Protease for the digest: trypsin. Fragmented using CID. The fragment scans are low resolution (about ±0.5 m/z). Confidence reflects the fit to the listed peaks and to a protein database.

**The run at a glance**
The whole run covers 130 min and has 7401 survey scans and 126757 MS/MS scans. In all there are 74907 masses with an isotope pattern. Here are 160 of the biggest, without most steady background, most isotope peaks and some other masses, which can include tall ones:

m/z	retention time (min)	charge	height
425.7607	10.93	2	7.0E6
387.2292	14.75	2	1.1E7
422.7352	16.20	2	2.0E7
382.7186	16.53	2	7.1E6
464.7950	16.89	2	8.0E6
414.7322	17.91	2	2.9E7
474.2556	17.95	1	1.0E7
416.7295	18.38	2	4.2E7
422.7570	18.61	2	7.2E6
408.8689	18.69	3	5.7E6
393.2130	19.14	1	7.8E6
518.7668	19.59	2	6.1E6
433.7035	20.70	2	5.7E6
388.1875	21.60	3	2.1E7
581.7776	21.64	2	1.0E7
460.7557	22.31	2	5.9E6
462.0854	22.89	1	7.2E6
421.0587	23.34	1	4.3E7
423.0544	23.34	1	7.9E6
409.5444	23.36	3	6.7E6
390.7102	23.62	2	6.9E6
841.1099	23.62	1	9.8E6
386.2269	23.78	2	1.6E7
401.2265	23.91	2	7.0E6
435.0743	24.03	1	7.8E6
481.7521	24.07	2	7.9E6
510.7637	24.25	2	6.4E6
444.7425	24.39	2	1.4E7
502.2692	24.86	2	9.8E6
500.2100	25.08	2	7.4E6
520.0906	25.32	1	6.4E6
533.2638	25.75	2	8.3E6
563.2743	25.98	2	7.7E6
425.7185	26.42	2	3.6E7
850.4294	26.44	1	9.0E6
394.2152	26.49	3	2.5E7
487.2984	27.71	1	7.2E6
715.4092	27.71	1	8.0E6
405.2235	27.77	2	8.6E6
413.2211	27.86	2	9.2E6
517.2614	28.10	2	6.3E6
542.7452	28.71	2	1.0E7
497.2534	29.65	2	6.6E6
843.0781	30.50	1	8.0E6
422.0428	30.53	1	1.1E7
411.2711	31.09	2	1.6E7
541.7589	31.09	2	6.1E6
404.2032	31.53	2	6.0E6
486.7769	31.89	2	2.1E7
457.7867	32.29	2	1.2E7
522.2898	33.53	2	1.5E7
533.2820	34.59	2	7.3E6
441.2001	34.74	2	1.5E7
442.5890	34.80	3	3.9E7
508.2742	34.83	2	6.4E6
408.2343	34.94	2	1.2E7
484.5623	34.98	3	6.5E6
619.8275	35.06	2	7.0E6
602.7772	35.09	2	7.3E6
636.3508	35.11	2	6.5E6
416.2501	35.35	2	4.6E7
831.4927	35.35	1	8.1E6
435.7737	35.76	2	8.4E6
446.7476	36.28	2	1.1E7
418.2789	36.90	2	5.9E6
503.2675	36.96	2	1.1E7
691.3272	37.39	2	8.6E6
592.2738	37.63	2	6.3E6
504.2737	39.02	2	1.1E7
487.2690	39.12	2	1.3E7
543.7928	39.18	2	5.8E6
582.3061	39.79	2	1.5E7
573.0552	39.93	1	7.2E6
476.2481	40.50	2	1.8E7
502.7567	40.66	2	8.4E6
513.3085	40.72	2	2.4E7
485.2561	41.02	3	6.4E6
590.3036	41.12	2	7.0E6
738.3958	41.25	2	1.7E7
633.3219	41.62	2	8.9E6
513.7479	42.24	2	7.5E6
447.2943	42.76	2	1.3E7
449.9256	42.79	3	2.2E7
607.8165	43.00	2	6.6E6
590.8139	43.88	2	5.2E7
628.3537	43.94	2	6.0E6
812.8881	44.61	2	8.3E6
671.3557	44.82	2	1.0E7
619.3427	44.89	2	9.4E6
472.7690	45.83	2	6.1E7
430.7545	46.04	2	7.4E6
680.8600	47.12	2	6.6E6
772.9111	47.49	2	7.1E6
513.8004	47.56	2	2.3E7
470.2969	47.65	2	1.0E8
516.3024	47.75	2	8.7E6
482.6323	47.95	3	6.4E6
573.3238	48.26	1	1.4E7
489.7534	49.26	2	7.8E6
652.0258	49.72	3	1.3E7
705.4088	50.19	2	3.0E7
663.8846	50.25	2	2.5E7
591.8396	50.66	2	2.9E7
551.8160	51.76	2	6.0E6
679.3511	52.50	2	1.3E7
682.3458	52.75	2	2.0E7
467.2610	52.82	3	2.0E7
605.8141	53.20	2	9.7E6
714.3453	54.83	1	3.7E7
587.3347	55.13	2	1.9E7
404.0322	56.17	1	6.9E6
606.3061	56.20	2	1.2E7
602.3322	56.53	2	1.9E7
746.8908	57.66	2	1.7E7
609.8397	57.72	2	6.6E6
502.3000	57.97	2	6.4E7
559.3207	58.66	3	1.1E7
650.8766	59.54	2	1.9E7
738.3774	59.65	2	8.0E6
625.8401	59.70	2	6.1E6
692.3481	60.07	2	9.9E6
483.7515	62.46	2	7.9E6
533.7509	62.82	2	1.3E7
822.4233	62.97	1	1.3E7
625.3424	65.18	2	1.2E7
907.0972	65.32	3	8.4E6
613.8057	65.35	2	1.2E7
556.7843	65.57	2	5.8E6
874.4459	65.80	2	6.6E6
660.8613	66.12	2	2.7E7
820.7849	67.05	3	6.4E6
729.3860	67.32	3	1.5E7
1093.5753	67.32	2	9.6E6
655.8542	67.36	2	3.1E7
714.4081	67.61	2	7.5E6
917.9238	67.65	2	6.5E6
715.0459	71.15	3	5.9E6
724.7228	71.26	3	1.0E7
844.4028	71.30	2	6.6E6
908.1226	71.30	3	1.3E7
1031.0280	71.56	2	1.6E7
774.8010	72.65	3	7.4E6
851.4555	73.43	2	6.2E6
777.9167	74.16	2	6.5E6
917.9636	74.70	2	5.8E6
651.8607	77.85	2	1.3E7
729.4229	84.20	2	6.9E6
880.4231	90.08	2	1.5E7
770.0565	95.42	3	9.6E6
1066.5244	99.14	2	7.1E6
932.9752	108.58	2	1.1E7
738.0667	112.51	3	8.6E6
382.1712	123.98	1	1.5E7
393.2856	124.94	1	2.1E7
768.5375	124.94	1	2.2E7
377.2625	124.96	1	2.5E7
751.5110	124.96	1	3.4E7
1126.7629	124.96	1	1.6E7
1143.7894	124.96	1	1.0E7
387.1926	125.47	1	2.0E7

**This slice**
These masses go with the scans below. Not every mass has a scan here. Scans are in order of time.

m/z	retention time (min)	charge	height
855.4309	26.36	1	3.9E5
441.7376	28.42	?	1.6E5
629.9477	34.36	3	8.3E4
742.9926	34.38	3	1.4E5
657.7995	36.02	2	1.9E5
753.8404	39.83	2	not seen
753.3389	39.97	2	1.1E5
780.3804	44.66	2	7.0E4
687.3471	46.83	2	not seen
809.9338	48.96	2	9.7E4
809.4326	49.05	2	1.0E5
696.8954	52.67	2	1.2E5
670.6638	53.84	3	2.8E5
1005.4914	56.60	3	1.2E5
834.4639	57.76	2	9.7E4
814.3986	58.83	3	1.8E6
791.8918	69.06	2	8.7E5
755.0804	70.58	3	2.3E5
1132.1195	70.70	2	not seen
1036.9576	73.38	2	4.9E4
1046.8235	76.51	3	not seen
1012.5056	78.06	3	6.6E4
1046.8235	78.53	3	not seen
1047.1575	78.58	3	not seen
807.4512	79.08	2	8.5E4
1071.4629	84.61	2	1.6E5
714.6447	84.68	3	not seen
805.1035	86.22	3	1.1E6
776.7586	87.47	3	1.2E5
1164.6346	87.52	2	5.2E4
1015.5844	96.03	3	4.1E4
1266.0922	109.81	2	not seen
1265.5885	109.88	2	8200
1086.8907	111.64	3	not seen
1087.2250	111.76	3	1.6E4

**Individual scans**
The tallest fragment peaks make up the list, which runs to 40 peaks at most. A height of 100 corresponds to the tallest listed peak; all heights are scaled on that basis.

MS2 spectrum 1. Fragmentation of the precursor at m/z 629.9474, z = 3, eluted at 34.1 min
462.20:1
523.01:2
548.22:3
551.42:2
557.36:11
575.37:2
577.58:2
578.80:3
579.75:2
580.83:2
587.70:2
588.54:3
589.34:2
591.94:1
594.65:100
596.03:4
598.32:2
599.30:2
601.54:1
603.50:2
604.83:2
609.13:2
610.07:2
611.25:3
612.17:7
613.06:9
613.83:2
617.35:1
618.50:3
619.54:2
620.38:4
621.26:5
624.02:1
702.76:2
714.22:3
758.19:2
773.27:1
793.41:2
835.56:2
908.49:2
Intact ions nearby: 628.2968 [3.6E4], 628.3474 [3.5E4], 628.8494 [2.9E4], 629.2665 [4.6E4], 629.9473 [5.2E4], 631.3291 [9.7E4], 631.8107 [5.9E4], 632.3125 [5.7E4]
Peak labels: y5-H2O or y14^3 = 557.36 | b9^2 = 548.22 | b6 = 714.22 | y10^2 = 587.70 | y14^2 = 835.56
Best match: FAHQDDEHDSMLSVTR
Probability correct: 0.99
Alternative assignments: none found

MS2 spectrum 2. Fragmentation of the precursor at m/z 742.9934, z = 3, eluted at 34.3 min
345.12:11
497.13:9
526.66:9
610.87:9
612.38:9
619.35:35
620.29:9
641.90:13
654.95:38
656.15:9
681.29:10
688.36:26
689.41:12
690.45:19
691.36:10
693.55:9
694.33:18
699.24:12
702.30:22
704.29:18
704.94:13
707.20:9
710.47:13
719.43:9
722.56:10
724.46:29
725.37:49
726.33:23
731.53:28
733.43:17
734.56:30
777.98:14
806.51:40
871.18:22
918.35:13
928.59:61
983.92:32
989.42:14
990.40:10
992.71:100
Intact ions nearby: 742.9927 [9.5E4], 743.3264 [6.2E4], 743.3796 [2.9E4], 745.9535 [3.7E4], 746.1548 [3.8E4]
Peak labels: y17^2 = 992.71 | y16^2 = 928.59 | y14^2 = 806.51 | y11^2 = 654.95 | y10^2 = 619.35 | y15^2 = 871.18 | y12^2 = 704.29 | y13^2 = 777.98 | y5-NH3 = 681.29
Best match: DQQDEGFVAGPEQQQEHER
Probability correct: 0.90
Alternative assignments: none found

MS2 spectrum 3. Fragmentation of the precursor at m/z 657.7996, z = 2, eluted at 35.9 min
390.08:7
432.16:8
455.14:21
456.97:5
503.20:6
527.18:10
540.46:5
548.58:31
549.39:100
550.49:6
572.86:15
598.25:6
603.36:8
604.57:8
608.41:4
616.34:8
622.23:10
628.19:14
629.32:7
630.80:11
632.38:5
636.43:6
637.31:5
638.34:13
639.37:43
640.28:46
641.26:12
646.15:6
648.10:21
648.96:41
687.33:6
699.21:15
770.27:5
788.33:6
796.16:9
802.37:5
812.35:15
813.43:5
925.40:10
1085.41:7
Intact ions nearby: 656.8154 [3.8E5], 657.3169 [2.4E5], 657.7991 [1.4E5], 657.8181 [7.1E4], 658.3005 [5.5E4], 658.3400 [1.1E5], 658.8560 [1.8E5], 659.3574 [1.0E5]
Peak labels: p-H2O^2 = 648.96 | y6 = 699.21 | y7 = 812.35 | y10^2 = 572.86 | y5 = 628.19 | y4 = 527.18 | b9 = 925.40 | b4 = 432.16 | b6 = 616.34 | y3 = 390.08 | b10 = 1085.41 | b8 = 788.33 | b5 = 503.20 | b7 = 687.33 | b6-H2O = 598.25 | b8-H2O = 770.27 | y7 isotope = 813.43
Best match: GLC[+57.0215]TAIATHC[+57.0215]PN
Probability correct: 0.99
Alternative assignments: none found

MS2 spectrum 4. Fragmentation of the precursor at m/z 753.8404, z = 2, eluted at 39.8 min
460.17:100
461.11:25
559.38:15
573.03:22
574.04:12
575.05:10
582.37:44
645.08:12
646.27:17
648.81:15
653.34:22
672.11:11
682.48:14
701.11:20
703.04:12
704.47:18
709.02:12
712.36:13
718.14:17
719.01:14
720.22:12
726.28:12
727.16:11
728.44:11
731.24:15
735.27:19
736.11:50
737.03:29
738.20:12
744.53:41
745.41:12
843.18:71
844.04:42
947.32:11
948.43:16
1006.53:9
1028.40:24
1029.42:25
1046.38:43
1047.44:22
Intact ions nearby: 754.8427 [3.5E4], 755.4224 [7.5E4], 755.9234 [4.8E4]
Peak labels: y4 = 460.17 | y10^2 = 582.37 | b10 = 1046.38 | p-H2O^2 = 744.53 | y4 isotope = 461.11 | b10-H2O = 1028.40 | b10 isotope = 1047.44 | y6 = 646.27 | y5 = 559.38 | b7 = 731.24 | y12^2 = 682.48 | b9 = 947.32
Best match: AAAEVC[+57.0215]EESVPGMR picked at isotope +1
Probability correct: 0.99
Alternative assignments: none found

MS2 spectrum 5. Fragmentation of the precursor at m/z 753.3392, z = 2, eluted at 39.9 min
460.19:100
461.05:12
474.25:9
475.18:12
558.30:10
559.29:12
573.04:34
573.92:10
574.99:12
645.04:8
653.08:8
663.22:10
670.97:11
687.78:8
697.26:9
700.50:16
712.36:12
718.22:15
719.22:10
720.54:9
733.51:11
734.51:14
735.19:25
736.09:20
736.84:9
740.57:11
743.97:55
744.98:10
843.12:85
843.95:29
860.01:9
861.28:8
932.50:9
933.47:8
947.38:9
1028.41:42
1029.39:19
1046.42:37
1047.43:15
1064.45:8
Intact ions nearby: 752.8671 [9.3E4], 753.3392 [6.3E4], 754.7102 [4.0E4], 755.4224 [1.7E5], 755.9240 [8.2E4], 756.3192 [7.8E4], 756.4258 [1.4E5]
Peak labels: y4 = 460.19 | p-H2O^2 = 743.97 | b10-H2O = 1028.41 | b10 = 1046.42 | b10-H2O isotope = 1029.39 | b10 isotope = 1047.43 | y4 isotope = 461.05 | y5 = 559.29 | b9 = 947.38 | y9 = 1064.45
Best match: AAAEVC[+57.0215]EESVPGMR
Probability correct: 0.90
Alternative assignments: none found

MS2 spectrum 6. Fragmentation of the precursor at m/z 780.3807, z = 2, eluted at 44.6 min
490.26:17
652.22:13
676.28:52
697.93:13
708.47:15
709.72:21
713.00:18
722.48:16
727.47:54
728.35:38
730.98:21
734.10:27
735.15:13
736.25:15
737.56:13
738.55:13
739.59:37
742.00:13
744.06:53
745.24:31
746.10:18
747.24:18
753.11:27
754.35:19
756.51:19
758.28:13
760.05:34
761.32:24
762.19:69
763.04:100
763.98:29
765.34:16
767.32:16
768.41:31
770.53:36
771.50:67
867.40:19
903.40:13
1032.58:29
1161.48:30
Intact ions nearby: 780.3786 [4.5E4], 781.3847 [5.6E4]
Peak labels: p-H2O^2 = 771.50 | y6 = 676.28 | y10 = 1161.48 | y9 = 1032.58 | b8-NH3 = 867.40 | y4 = 490.26 | y8 = 903.40
Best match: IADVEENLGESEVR
Probability correct: 0.90
Alternative assignments: none found

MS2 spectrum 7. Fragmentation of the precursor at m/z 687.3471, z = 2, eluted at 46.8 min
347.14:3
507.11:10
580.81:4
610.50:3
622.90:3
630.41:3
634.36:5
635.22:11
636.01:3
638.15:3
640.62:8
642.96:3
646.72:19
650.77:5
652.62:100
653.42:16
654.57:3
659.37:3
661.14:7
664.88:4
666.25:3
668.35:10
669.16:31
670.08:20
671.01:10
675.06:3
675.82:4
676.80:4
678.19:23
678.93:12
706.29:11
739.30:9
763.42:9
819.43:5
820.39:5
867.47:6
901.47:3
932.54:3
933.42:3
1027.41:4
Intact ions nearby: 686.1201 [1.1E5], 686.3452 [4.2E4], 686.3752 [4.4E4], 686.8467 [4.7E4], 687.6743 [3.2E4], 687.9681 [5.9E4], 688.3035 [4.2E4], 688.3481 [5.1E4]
Peak labels: p-H2O^2 = 678.19 | y6 = 706.29 | y5 = 635.22 | y4 = 507.11 | b7 = 668.35 | b8 = 739.30 | b9 = 867.47 | y7 = 819.43 | y10^2 = 580.81 | b10 = 1027.41 | y3 = 347.14 | y8 = 932.54
Best match: AAAVELLAQC[+57.0215]N[+0.9840]GR
Probability correct: 0.95
Alternative assignments: none found

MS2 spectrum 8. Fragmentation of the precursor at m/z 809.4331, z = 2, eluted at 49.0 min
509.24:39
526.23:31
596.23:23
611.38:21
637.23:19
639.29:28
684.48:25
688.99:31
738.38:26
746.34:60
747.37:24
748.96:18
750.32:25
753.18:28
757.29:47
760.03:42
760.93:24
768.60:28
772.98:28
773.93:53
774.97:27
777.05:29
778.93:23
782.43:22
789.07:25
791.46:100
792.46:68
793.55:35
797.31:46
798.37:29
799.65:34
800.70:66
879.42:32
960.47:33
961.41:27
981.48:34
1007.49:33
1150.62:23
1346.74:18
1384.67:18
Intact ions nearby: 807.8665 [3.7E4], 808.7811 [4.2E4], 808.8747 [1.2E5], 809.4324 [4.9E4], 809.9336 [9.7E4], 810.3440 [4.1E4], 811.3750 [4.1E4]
Peak labels: p-H2O^2 = 800.70 | y4 = 509.24 | b8 = 981.48 | y8 = 1007.49 | y7 = 879.42 | y11^2 = 688.99 | y12^2 = 753.18 | y6 = 750.32 | b5 = 611.38 | y5 = 637.23 | b11 = 1384.67
Best match: LQQQLQELQFQSK
Probability correct: 0.99
Alternative assignments: none found

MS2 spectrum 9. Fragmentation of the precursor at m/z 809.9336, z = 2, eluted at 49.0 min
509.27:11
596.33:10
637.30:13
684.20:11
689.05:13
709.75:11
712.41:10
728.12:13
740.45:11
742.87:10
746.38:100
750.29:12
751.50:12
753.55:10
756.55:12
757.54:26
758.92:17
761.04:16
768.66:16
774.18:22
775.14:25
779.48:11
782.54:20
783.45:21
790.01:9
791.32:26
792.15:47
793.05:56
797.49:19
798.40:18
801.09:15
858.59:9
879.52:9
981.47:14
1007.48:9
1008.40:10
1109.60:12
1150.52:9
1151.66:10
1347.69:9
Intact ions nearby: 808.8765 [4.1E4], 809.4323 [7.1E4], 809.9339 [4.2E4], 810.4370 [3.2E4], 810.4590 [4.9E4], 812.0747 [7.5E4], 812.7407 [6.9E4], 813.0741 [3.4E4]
Peak labels: b8 = 981.47 | y5 = 637.30 | y11^2 = 689.05 | b9 = 1109.60 | y6 = 750.29 | y4 = 509.27 | y8 = 1007.48 | y7 = 879.52
Best match: LQQQLQELQFQSK picked at isotope +1
Probability correct: 0.90
Alternative assignments: none found

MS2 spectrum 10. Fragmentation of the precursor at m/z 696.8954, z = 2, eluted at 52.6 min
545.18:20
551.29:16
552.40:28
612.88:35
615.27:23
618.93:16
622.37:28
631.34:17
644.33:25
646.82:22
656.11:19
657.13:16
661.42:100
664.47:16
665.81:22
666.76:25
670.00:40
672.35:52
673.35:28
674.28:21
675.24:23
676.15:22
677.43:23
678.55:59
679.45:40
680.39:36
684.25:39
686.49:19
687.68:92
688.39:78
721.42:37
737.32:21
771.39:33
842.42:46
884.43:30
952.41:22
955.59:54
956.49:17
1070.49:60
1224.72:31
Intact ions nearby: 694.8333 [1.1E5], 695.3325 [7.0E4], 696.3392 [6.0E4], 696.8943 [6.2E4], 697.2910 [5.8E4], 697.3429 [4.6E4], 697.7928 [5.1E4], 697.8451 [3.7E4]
Peak labels: y13^2 = 661.42 | p-H2O^2 = 687.68 | y9 = 955.59 | y6 = 672.35 | y8 = 842.42 | b8 = 721.42 | y12^2 = 612.88 | y7 = 771.39 | y12 = 1224.72 | b7 = 622.37 | y6 isotope = 673.35 | y9 isotope = 956.49 | b6 = 551.29
Best match: APPTAIAVPAELSR
Probability correct: 0.90
Alternative assignments: none found

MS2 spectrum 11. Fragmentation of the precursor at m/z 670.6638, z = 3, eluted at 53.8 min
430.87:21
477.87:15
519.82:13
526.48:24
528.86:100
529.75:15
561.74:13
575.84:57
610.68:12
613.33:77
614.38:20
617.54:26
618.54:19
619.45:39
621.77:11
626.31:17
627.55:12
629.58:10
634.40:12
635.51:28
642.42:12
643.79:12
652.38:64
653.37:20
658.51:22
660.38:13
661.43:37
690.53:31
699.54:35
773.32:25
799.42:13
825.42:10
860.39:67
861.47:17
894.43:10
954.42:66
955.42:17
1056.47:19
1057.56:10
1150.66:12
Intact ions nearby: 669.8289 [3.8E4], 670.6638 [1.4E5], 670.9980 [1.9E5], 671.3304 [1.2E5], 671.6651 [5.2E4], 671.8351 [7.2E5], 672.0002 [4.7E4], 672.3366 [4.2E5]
Peak labels: y9^2 = 528.86 | y5 = 613.33 | y7 = 860.39 | b8 = 954.42 | b10^2 = 575.84 | b11^2 = 619.45 | b12^2 = 699.54 | y6 = 773.32 | b9^2 = 526.48 | y7^2 = 430.87 | y5 isotope = 614.38 | y9 = 1056.47 | b8 isotope = 955.42 | y7 isotope = 861.47 | b8^2 = 477.87 | y9-H2O^2 = 519.82 | b10 = 1150.66 | b7 = 825.42 | y9 isotope = 1057.56
Best match: LNMHDTIEPVSC[+57.0215]PVELR
Probability correct: 0.90
Alternative assignments: none found

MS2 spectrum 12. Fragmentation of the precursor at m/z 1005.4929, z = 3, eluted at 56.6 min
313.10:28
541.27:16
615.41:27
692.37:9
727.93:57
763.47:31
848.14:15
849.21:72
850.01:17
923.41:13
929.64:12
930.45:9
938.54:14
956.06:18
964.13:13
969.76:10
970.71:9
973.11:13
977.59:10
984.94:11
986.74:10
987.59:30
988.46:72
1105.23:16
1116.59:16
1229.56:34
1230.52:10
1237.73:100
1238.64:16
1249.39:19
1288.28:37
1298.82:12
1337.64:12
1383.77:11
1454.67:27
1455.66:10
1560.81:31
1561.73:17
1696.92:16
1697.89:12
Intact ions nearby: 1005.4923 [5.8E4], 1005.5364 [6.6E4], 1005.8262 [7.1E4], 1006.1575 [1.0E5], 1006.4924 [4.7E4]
Peak labels: y23^2 = 1237.73 | y12^2 = 727.93 | y24^2 = 1288.28 | y10 = 1229.56 | b17 = 1560.81 | y13^2 = 763.47 | y12 = 1454.67 | y10^2 = 615.41 | b25^2 = 1249.39 | b17 isotope = 1561.73 | y20^2 = 1105.23 | b6 = 541.27 | y25^2 = 1337.64 | b26^2 = 1298.82 | y12 isotope = 1455.66 | y10 isotope = 1230.52
Best match: AVAVVTPPAPAAEGEEAPQPEEEQVVDER
Probability correct: 0.90
Alternative assignments: none found

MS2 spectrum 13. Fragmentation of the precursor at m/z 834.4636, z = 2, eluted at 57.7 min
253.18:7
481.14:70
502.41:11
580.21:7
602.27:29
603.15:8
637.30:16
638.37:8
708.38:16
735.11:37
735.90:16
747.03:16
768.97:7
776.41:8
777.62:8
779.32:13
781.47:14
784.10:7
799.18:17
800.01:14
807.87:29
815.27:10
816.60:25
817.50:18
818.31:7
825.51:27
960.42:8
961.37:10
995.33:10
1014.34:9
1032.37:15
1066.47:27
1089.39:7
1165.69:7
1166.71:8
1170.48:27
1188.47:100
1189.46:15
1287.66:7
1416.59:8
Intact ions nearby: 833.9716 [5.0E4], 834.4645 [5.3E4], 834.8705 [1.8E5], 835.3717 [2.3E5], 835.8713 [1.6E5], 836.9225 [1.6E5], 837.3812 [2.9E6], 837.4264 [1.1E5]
Peak labels: y11 = 1188.47 | y9^2 = 481.14 | y6 = 602.27 | y11-H2O = 1170.48 | p-H2O^2 = 825.51 | b10 = 1066.47 | y15^2 = 799.18 | b7 = 708.38 | y11 isotope = 1189.46 | y8-NH3 = 815.27 | y9 = 960.42 | y6 isotope = 603.15 | y12 = 1287.66
Best match: APIVVDLQTEPGLSTK
Probability correct: 0.90
Alternative assignments: none found

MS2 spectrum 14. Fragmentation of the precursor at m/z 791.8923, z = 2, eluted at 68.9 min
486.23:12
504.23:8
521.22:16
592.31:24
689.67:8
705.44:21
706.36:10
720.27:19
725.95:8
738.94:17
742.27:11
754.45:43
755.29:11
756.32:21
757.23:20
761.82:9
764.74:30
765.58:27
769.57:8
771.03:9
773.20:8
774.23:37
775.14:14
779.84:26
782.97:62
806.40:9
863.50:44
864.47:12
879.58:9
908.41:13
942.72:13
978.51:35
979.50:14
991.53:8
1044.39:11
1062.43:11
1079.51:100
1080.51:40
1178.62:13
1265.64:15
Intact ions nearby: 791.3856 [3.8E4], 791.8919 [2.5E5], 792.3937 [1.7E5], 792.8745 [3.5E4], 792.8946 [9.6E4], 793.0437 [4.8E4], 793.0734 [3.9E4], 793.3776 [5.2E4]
Peak labels: y10 = 1079.51 | p-H2O^2 = 782.97 | y8 = 863.50 | y10 isotope = 1080.51 | y9 = 978.51 | y5 = 592.31 | y6 = 705.44 | b7 = 720.27 | y4 = 521.22 | y12 = 1265.64 | y9 isotope = 979.50 | y11 = 1178.62 | y8 isotope = 864.47 | b5-H2O = 486.23 | b11-H2O = 1044.39 | b11 = 1062.43 | y6 isotope = 706.36 | y7 = 806.40 | b5 = 504.23 | b10 = 991.53
Best match: MGESVTDGTLANFLK
Probability correct: 0.99
Alternative assignments: none found

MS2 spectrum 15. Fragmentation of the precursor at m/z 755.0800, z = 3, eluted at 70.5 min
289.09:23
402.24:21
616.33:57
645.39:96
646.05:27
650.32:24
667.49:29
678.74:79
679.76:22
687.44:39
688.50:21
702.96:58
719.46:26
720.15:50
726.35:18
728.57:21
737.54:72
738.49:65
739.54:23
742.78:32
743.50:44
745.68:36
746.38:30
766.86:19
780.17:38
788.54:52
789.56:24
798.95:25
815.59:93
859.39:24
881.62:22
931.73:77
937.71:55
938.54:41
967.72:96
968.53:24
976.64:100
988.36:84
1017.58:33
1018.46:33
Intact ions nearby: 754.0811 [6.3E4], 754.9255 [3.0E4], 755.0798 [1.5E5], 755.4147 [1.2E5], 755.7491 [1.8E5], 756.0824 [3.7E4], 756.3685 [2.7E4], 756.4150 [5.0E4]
Peak labels: y20^2 = 976.64 | b18-H2O^2 = 815.59 | b21^2 = 988.36 | b20^2 = 931.73 | b15^2 = 702.96 | y5 = 616.33 | b10 = 937.71 | y7 = 788.54 | b10 isotope = 938.54 | y6 = 687.44 | b17-H2O^2 = 780.17 | b14^2 = 667.49 | y14-H2O^2 = 719.46 | y7 isotope = 789.56 | y8 = 859.39 | b7 = 650.32 | y2 = 289.09 | y14^2 = 728.57 | y6 isotope = 688.50 | y3 = 402.24
Best match: VLVPVAAGTEPVEAAATADVLNR
Probability correct: 0.90
Alternative assignments: none found

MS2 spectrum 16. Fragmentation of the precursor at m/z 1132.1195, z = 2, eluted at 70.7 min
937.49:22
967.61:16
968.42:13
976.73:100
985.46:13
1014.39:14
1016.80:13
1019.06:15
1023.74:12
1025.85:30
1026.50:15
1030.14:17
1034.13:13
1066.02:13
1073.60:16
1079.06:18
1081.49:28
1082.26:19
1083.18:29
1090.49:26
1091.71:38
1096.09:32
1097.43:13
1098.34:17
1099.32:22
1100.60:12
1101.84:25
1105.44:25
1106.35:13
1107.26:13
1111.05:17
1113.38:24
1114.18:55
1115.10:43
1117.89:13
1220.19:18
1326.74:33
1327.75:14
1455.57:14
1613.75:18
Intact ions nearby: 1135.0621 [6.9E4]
Peak labels: y20^2 = 976.73 | y13 = 1326.74 | y21^2 = 1025.85 | b10 = 937.49 | y16 = 1613.75 | y14 = 1455.57 | y13 isotope = 1327.75
Best match: VLVPVAAGTEPVEAAATADVLNR
Probability correct: 0.90
Alternative assignments: none found

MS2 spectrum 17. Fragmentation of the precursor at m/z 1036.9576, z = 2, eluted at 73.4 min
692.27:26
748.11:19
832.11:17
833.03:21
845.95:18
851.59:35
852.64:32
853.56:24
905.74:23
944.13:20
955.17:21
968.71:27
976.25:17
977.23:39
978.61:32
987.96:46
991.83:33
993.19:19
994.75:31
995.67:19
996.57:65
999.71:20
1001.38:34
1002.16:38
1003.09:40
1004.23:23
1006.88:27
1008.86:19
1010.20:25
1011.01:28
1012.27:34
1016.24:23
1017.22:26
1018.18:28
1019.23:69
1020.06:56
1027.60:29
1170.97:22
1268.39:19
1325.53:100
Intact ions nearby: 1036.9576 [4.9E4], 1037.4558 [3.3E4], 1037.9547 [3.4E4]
Peak labels: y12 = 1325.53 | y9 = 977.23 | y6 = 692.27 | b6 = 748.11 | b11 or y11 = 1268.39
Best match: NLEFMIGC[+57.0215]MDGLSSEQNK
Probability correct: 0.60
Alternative assignments: none found

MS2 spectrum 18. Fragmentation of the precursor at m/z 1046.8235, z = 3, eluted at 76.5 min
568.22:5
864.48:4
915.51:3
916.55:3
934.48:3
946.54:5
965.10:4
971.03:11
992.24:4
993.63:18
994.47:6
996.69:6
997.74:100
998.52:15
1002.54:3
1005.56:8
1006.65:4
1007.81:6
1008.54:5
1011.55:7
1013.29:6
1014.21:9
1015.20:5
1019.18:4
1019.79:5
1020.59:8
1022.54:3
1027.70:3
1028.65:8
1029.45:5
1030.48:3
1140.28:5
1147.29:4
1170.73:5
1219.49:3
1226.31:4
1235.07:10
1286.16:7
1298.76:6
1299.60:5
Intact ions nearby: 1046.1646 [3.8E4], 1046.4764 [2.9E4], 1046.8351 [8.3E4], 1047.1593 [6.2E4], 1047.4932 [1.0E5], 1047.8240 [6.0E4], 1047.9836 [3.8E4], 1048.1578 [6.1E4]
Peak labels: y24^3 = 971.03 | y20^2 = 1235.07 | y16^2 = 1014.21 | b22^2 = 1286.16 | b11 = 1298.76 | y19^2 = 1170.73 | b11 isotope = 1299.60 | y4 = 568.22 | y14^2 = 864.48
Best match: VEEALKEALEWLDENQTAEKEDYEEK
Probability correct: 0.90
Alternative assignments: none found

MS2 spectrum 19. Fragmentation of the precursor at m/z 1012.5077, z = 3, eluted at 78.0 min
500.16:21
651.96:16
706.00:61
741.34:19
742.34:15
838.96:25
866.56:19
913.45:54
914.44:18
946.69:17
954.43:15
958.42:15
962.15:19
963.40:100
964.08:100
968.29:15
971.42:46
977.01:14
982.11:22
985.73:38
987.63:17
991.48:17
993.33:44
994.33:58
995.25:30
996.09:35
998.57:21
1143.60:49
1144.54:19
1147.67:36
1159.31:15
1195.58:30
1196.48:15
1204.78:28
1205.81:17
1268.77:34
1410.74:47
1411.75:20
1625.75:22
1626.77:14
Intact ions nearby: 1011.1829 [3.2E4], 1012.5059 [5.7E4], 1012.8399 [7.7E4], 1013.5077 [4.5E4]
Peak labels: y14^2 = 706.00 | y9 = 913.45 | y11 = 1143.60 | y14 = 1410.74 | y23^2 = 1147.67 | y25^2 = 1268.77 | b12 or b24^2 = 1195.58 | y24^2 = 1204.78 | b16 = 1625.75 | b5 = 500.16 | y14 isotope = 1411.75 | y11 isotope = 1144.54 | y15^2 = 741.34 | y9 isotope = 914.44 | b16 isotope = 1626.77
Best match: [+42.0106]-ATADVQNPTAALTEEAPAVETPVAAEEVAK
Probability correct: 0.90
Alternative assignments: none found

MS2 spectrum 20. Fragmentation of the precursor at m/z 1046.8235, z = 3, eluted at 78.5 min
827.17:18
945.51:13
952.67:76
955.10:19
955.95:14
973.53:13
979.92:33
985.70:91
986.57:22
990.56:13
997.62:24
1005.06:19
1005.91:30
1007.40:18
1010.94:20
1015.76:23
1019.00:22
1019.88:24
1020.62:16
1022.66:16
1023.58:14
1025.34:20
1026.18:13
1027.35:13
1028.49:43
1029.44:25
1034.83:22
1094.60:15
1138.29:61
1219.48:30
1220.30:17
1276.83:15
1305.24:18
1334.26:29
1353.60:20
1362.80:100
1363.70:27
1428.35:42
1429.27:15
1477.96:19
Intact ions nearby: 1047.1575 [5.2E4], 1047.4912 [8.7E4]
Peak labels: y25^2 = 1362.80 | y27^3 = 985.70 | y26^3 = 952.67 | y21^2 = 1138.29 | y26^2 = 1428.35 | y18^2 = 979.92 | y22^2 = 1219.48 | y24^2 = 1334.26 | y27^2 = 1477.96 | y20^2 = 1094.60 | y23^2 = 1276.83
Best match: AIVMGDNYSDDGFDLESLQLHEGDVLTGK
Probability correct: 0.90
Alternative assignments: none found

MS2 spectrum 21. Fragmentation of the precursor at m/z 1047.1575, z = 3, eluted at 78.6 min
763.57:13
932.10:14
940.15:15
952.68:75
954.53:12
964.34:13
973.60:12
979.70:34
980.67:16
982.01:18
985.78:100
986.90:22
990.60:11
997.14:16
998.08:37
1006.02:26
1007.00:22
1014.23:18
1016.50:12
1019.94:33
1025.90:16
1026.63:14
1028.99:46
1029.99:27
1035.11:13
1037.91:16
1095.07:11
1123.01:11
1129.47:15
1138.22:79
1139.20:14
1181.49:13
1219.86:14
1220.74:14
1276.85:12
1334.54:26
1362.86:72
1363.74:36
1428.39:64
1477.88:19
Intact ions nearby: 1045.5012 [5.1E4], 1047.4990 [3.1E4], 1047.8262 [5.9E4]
Peak labels: y27^3 = 985.78 | y21^2 = 1138.22 | y26^3 = 952.68 | y25^2 = 1362.86 | y26^2 = 1428.39 | y18^2 = 979.70 | y24^2 = 1334.54 | y27^2 = 1477.88 | y22^2 = 1219.86 | y14^2 = 763.57 | b11 = 1181.49 | y23^2 = 1276.85
Best match: AIVMGDNYSDDGFDLESLQLHEGDVLTGK picked at isotope +1
Probability correct: 0.90
Alternative assignments: none found

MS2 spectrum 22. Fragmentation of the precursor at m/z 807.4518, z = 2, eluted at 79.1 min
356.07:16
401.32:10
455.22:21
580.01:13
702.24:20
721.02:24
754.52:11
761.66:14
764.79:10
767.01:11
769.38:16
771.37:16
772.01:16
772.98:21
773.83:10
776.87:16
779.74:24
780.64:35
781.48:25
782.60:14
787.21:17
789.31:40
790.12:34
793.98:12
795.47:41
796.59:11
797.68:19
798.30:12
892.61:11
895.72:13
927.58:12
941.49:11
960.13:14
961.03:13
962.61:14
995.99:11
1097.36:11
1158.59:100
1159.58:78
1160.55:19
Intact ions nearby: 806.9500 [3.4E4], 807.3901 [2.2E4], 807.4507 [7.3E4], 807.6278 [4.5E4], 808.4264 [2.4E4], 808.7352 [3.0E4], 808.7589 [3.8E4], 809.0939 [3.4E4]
Peak labels: y10 = 1158.59 | y10 isotope = 1159.58 | b4 = 455.22 | y6 = 702.24 | b3 = 356.07 | y8 = 962.61 | y10^2 = 580.01 | y3 = 401.32
Best match: LEIVPVFISVDPER picked at isotope +1
Probability correct: 0.99
Alternative assignments: none found

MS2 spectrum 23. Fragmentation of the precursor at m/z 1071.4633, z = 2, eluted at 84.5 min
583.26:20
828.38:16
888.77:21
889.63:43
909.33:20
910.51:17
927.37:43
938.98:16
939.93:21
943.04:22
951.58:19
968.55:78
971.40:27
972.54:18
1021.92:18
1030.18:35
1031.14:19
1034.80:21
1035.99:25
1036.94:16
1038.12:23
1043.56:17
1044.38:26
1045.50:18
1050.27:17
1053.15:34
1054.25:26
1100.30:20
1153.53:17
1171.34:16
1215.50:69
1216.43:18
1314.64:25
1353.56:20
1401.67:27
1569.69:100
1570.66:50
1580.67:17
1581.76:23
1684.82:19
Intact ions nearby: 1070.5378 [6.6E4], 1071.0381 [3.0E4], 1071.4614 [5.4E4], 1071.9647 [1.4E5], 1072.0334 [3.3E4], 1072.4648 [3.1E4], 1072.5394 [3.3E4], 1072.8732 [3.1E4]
Peak labels: y13 = 1569.69 | y9 = 1215.50 | y13 isotope = 1570.66 | b9 = 927.37 | y7 = 971.40 | y11 = 1401.67 | y10 = 1314.64 | y17^2 = 1035.99 | y16^2 = 943.04 | y4 = 583.26 | b9-H2O = 909.33 | y14 = 1684.82 | y7 isotope = 972.54 | y9 isotope = 1216.43 | b11-H2O = 1153.53 | b11 = 1171.34 | b8 = 828.38
Best match: AWEADPASVDESWDNFFR
Probability correct: 0.99
Alternative assignments: none found

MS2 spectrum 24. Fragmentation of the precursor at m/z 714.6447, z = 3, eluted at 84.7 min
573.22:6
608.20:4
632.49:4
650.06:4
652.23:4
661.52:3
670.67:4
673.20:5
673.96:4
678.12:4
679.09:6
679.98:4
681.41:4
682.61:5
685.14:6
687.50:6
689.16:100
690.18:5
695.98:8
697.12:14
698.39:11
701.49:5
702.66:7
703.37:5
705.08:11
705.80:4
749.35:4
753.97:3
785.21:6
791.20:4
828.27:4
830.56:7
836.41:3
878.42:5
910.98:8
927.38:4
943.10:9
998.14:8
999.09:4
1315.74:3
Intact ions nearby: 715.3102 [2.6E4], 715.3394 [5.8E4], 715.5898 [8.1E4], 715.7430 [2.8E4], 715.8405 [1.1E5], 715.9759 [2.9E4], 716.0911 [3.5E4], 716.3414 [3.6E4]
Peak labels: y5 = 698.39 | y16^2 = 943.10 | b16^2 = 910.98 | b5 = 573.22 | y15^2 = 878.42 | y11^2 = 701.49 | b6-H2O = 652.23 | b9 = 927.38 | y9^2 = 608.20
Best match: AWEADPASVDESWDNFFR
Probability correct: 0.90
Alternative assignments: none found

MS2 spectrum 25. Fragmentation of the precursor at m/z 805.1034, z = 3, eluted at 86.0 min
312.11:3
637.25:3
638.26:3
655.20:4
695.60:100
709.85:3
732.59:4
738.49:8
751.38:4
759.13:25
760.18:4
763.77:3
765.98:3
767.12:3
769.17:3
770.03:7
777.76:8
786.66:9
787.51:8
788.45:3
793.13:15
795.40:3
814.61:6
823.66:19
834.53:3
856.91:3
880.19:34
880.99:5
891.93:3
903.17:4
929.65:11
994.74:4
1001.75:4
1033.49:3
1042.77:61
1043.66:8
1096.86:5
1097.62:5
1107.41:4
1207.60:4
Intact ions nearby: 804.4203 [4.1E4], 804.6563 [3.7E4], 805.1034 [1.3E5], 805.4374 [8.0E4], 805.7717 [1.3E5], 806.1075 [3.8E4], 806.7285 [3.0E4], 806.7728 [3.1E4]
Peak labels: y18^3 or b13^2 = 695.60 | y18^2 = 1042.77 | y15^2 = 880.19 | y13^2 = 759.13 | y14^2 = 823.66 | y16^2 = 929.65 | y10 = 1207.60 | b6 = 655.20 | b6-H2O = 637.25
Best match: LSEPEVLEPLVPSILENLEHR
Probability correct: 0.90
Alternative assignments: none found

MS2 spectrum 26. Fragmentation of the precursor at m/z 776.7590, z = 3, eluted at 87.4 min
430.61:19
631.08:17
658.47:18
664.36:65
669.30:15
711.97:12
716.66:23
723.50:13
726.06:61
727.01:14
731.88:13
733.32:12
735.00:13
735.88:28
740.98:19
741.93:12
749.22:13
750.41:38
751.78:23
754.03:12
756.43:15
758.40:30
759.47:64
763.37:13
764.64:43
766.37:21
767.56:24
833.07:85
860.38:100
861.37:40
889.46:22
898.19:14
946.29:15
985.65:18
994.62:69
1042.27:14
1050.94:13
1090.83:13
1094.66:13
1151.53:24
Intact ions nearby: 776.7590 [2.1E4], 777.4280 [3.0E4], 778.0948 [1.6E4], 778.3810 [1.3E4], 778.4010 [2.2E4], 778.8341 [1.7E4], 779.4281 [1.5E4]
Peak labels: y7 = 860.38 | y15^2 = 833.07 | y18^2 = 994.62 | b6 = 664.36 | b14-H2O^2 = 726.06 | y7 isotope = 861.37 | y10 = 1151.53 | y18-H2O^2 = 985.65 | y17^2 = 946.29 | b17^2 = 898.19 | b14^2 = 735.00 | y6 = 763.37 | y9 = 1094.66 | y19^2 = 1050.94
Best match: LNLPILPTTTIGSFPQTMDLR
Probability correct: 0.90
Alternative assignments: none found

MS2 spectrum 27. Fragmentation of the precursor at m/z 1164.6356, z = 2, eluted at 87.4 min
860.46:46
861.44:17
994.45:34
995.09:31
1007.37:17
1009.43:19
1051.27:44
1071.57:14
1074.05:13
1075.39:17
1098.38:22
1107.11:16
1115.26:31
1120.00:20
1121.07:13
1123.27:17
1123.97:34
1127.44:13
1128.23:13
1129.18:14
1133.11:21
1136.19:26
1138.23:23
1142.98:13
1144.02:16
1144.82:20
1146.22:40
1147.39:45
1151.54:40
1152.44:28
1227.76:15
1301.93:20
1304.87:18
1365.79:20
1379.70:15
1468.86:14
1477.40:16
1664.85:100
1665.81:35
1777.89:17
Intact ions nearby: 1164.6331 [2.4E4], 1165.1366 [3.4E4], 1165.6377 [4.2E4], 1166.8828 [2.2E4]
Same neutral mass as scan 26, at another charge and at about the same time. Recurring here: that scan's y7, y10, y18^2 and y19^2.
Peak labels: y15 = 1664.85 | y7 = 860.46 | y19^2 = 1051.27 | y10 = 1151.54 | y15 isotope = 1665.81 | y18^2 = 994.45 | y10 isotope = 1152.44 | y12 = 1365.79 | y8 = 1007.37 | y16 = 1777.89 | y7 isotope = 861.44 | b14 = 1468.86
Best match: LNLPILPTTTIGSFPQTMDLR
Probability correct: 0.90
Alternative assignments: none found

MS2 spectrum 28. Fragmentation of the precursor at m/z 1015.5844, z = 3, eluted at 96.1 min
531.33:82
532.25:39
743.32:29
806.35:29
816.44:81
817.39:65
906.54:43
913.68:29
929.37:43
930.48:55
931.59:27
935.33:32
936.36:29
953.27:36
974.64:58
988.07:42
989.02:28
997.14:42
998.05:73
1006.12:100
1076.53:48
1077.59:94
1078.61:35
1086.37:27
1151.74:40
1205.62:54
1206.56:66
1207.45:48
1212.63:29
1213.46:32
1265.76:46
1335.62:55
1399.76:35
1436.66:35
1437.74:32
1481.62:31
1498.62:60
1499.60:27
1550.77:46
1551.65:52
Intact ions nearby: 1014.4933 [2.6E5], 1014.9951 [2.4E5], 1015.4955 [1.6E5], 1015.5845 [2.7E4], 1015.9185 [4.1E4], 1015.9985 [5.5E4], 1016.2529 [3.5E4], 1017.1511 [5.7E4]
Peak labels: b24^2 = 1265.76 | b19^2 = 988.07 | b22^2 = 1151.74 | b27^2 = 1399.76 | y7 = 743.32 | b21-H2O^2 = 1086.37
Best match: GISSVPIHLSIFSPNVVNLTLIDLPGLTK
Probability correct: 0.60
Alternative assignments: none found

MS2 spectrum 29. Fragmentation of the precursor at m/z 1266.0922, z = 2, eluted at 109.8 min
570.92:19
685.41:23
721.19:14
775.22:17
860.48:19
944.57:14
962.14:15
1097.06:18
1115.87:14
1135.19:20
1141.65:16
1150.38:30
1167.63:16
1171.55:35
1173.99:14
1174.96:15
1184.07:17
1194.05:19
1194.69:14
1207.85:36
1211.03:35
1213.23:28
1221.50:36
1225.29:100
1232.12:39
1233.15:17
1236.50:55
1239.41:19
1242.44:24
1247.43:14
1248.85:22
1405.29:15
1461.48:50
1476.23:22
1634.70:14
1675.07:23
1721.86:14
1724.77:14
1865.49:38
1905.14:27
Peak labels: y11 = 1236.50 | b23^2 = 1213.23 | b8 or y7 = 775.22
Best match: AEDGTTAEAFSTLFQSVLSQFGHS picked at isotope +1
Probability correct: 0.45
Alternative assignments: none found

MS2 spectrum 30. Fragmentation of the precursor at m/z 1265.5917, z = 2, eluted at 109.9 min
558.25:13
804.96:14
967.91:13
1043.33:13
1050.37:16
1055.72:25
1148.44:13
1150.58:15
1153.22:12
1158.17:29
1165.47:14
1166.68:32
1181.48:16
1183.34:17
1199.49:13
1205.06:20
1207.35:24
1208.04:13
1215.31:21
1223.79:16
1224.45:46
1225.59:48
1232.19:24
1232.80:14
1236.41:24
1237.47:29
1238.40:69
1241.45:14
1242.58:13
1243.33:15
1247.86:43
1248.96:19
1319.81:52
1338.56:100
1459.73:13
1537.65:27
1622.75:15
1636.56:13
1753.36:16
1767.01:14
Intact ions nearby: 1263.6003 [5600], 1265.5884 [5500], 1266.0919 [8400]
Peak labels: y14 = 1537.65 | y11 = 1236.41 | b12 = 1181.48 | y22^2 = 1165.47 | y5-NH3 or b6-NH3 = 558.25
Best match: AEDGTTAEAFSTLFQSVLSQFGHS
Probability correct: 0.60
Alternative assignments: none found

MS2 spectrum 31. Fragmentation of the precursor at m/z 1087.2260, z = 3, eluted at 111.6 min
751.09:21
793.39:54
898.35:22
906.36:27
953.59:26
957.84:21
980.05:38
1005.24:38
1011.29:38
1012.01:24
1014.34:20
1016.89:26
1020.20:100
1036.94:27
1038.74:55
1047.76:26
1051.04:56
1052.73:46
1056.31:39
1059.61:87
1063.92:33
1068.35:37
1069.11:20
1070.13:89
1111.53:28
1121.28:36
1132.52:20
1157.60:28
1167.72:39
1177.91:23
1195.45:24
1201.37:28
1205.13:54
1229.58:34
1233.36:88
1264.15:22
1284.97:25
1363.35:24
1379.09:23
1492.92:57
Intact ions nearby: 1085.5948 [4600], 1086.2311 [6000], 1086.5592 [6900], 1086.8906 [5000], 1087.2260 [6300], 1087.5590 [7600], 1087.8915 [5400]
Peak labels: b19^2 = 1020.20 | b23^2 = 1233.36 | y6 = 793.39 | b22-H2O^2 = 1167.72 | y7 = 906.36 | y21^2 = 1195.45 | b25^2 = 1379.09
Best match: LPEVDVESPQWSEALATDAISLIYQNLQK picked at isotope +2
Probability correct: 0.60
Alternative assignments: none found

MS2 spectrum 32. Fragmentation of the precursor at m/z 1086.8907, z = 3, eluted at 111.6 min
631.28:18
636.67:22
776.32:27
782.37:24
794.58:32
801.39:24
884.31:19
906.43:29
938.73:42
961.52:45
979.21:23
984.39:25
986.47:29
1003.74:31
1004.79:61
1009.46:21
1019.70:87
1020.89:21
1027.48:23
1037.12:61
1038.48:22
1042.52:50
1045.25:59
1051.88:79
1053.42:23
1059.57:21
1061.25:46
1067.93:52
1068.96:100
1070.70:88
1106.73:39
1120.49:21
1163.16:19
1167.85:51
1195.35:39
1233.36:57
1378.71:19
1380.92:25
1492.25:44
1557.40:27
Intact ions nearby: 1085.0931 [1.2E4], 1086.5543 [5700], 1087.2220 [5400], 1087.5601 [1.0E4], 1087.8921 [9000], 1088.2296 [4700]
Peak labels: y8 = 1019.70 | b23^2 = 1233.36 | b20-H2O^2 = 1067.93 | b22-H2O^2 = 1167.85 | b27^2 = 1492.25 | y9 = 1106.73 | y21^2 = 1195.35 | y7 = 906.43 | b18^2 = 984.39 | b7 = 782.37 | y8 isotope = 1020.89 | b21^2 = 1120.49 | b25^2 = 1378.71
Best match: LPEVDVESPQWSEALATDAISLIYQNLQK picked at isotope +1
Probability correct: 0.60
Alternative assignments: none found

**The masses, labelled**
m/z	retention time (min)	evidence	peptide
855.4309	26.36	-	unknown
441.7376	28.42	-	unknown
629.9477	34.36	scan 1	FAHQDDEHDSMLSVTR
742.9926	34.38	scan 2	DQQDEGFVAGPEQQQEHER
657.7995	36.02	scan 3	GLC[+57.0215]TAIATHC[+57.0215]PN
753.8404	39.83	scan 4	AAAEVC[+57.0215]EESVPGMR picked at isotope +1
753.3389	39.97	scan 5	AAAEVC[+57.0215]EESVPGMR
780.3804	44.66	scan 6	IADVEENLGESEVR
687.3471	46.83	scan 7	AAAVELLAQC[+57.0215]N[+0.9840]GR
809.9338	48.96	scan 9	LQQQLQELQFQSK picked at isotope +1
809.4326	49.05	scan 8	LQQQLQELQFQSK
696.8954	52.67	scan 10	APPTAIAVPAELSR
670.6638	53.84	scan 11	LNMHDTIEPVSC[+57.0215]PVELR
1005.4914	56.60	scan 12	AVAVVTPPAPAAEGEEAPQPEEEQVVDER
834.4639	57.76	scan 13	APIVVDLQTEPGLSTK
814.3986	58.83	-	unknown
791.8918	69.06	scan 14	MGESVTDGTLANFLK
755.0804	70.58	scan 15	VLVPVAAGTEPVEAAATADVLNR
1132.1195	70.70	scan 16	VLVPVAAGTEPVEAAATADVLNR
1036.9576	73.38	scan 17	NLEFMIGC[+57.0215]MDGLSSEQNK (uncertain)
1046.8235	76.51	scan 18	VEEALKEALEWLDENQTAEKEDYEEK
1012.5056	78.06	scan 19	[+42.0106]-ATADVQNPTAALTEEAPAVETPVAAEEVAK
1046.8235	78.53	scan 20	AIVMGDNYSDDGFDLESLQLHEGDVLTGK
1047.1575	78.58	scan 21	AIVMGDNYSDDGFDLESLQLHEGDVLTGK picked at isotope +1
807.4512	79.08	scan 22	LEIVPVFISVDPER picked at isotope +1
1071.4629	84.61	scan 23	AWEADPASVDESWDNFFR
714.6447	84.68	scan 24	AWEADPASVDESWDNFFR
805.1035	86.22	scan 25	LSEPEVLEPLVPSILENLEHR
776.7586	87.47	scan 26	LNLPILPTTTIGSFPQTMDLR
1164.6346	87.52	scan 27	LNLPILPTTTIGSFPQTMDLR
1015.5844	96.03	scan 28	GISSVPIHLSIFSPNVVNLTLIDLPGLTK (uncertain)
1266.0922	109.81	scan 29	AEDGTTAEAFSTLFQSVLSQFGHS picked at isotope +1 (only a guess)
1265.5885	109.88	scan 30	AEDGTTAEAFSTLFQSVLSQFGHS (uncertain)
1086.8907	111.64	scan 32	LPEVDVESPQWSEALATDAISLIYQNLQK picked at isotope +1 (uncertain)
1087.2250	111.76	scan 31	LPEVDVESPQWSEALATDAISLIYQNLQK picked at isotope +2 (uncertain)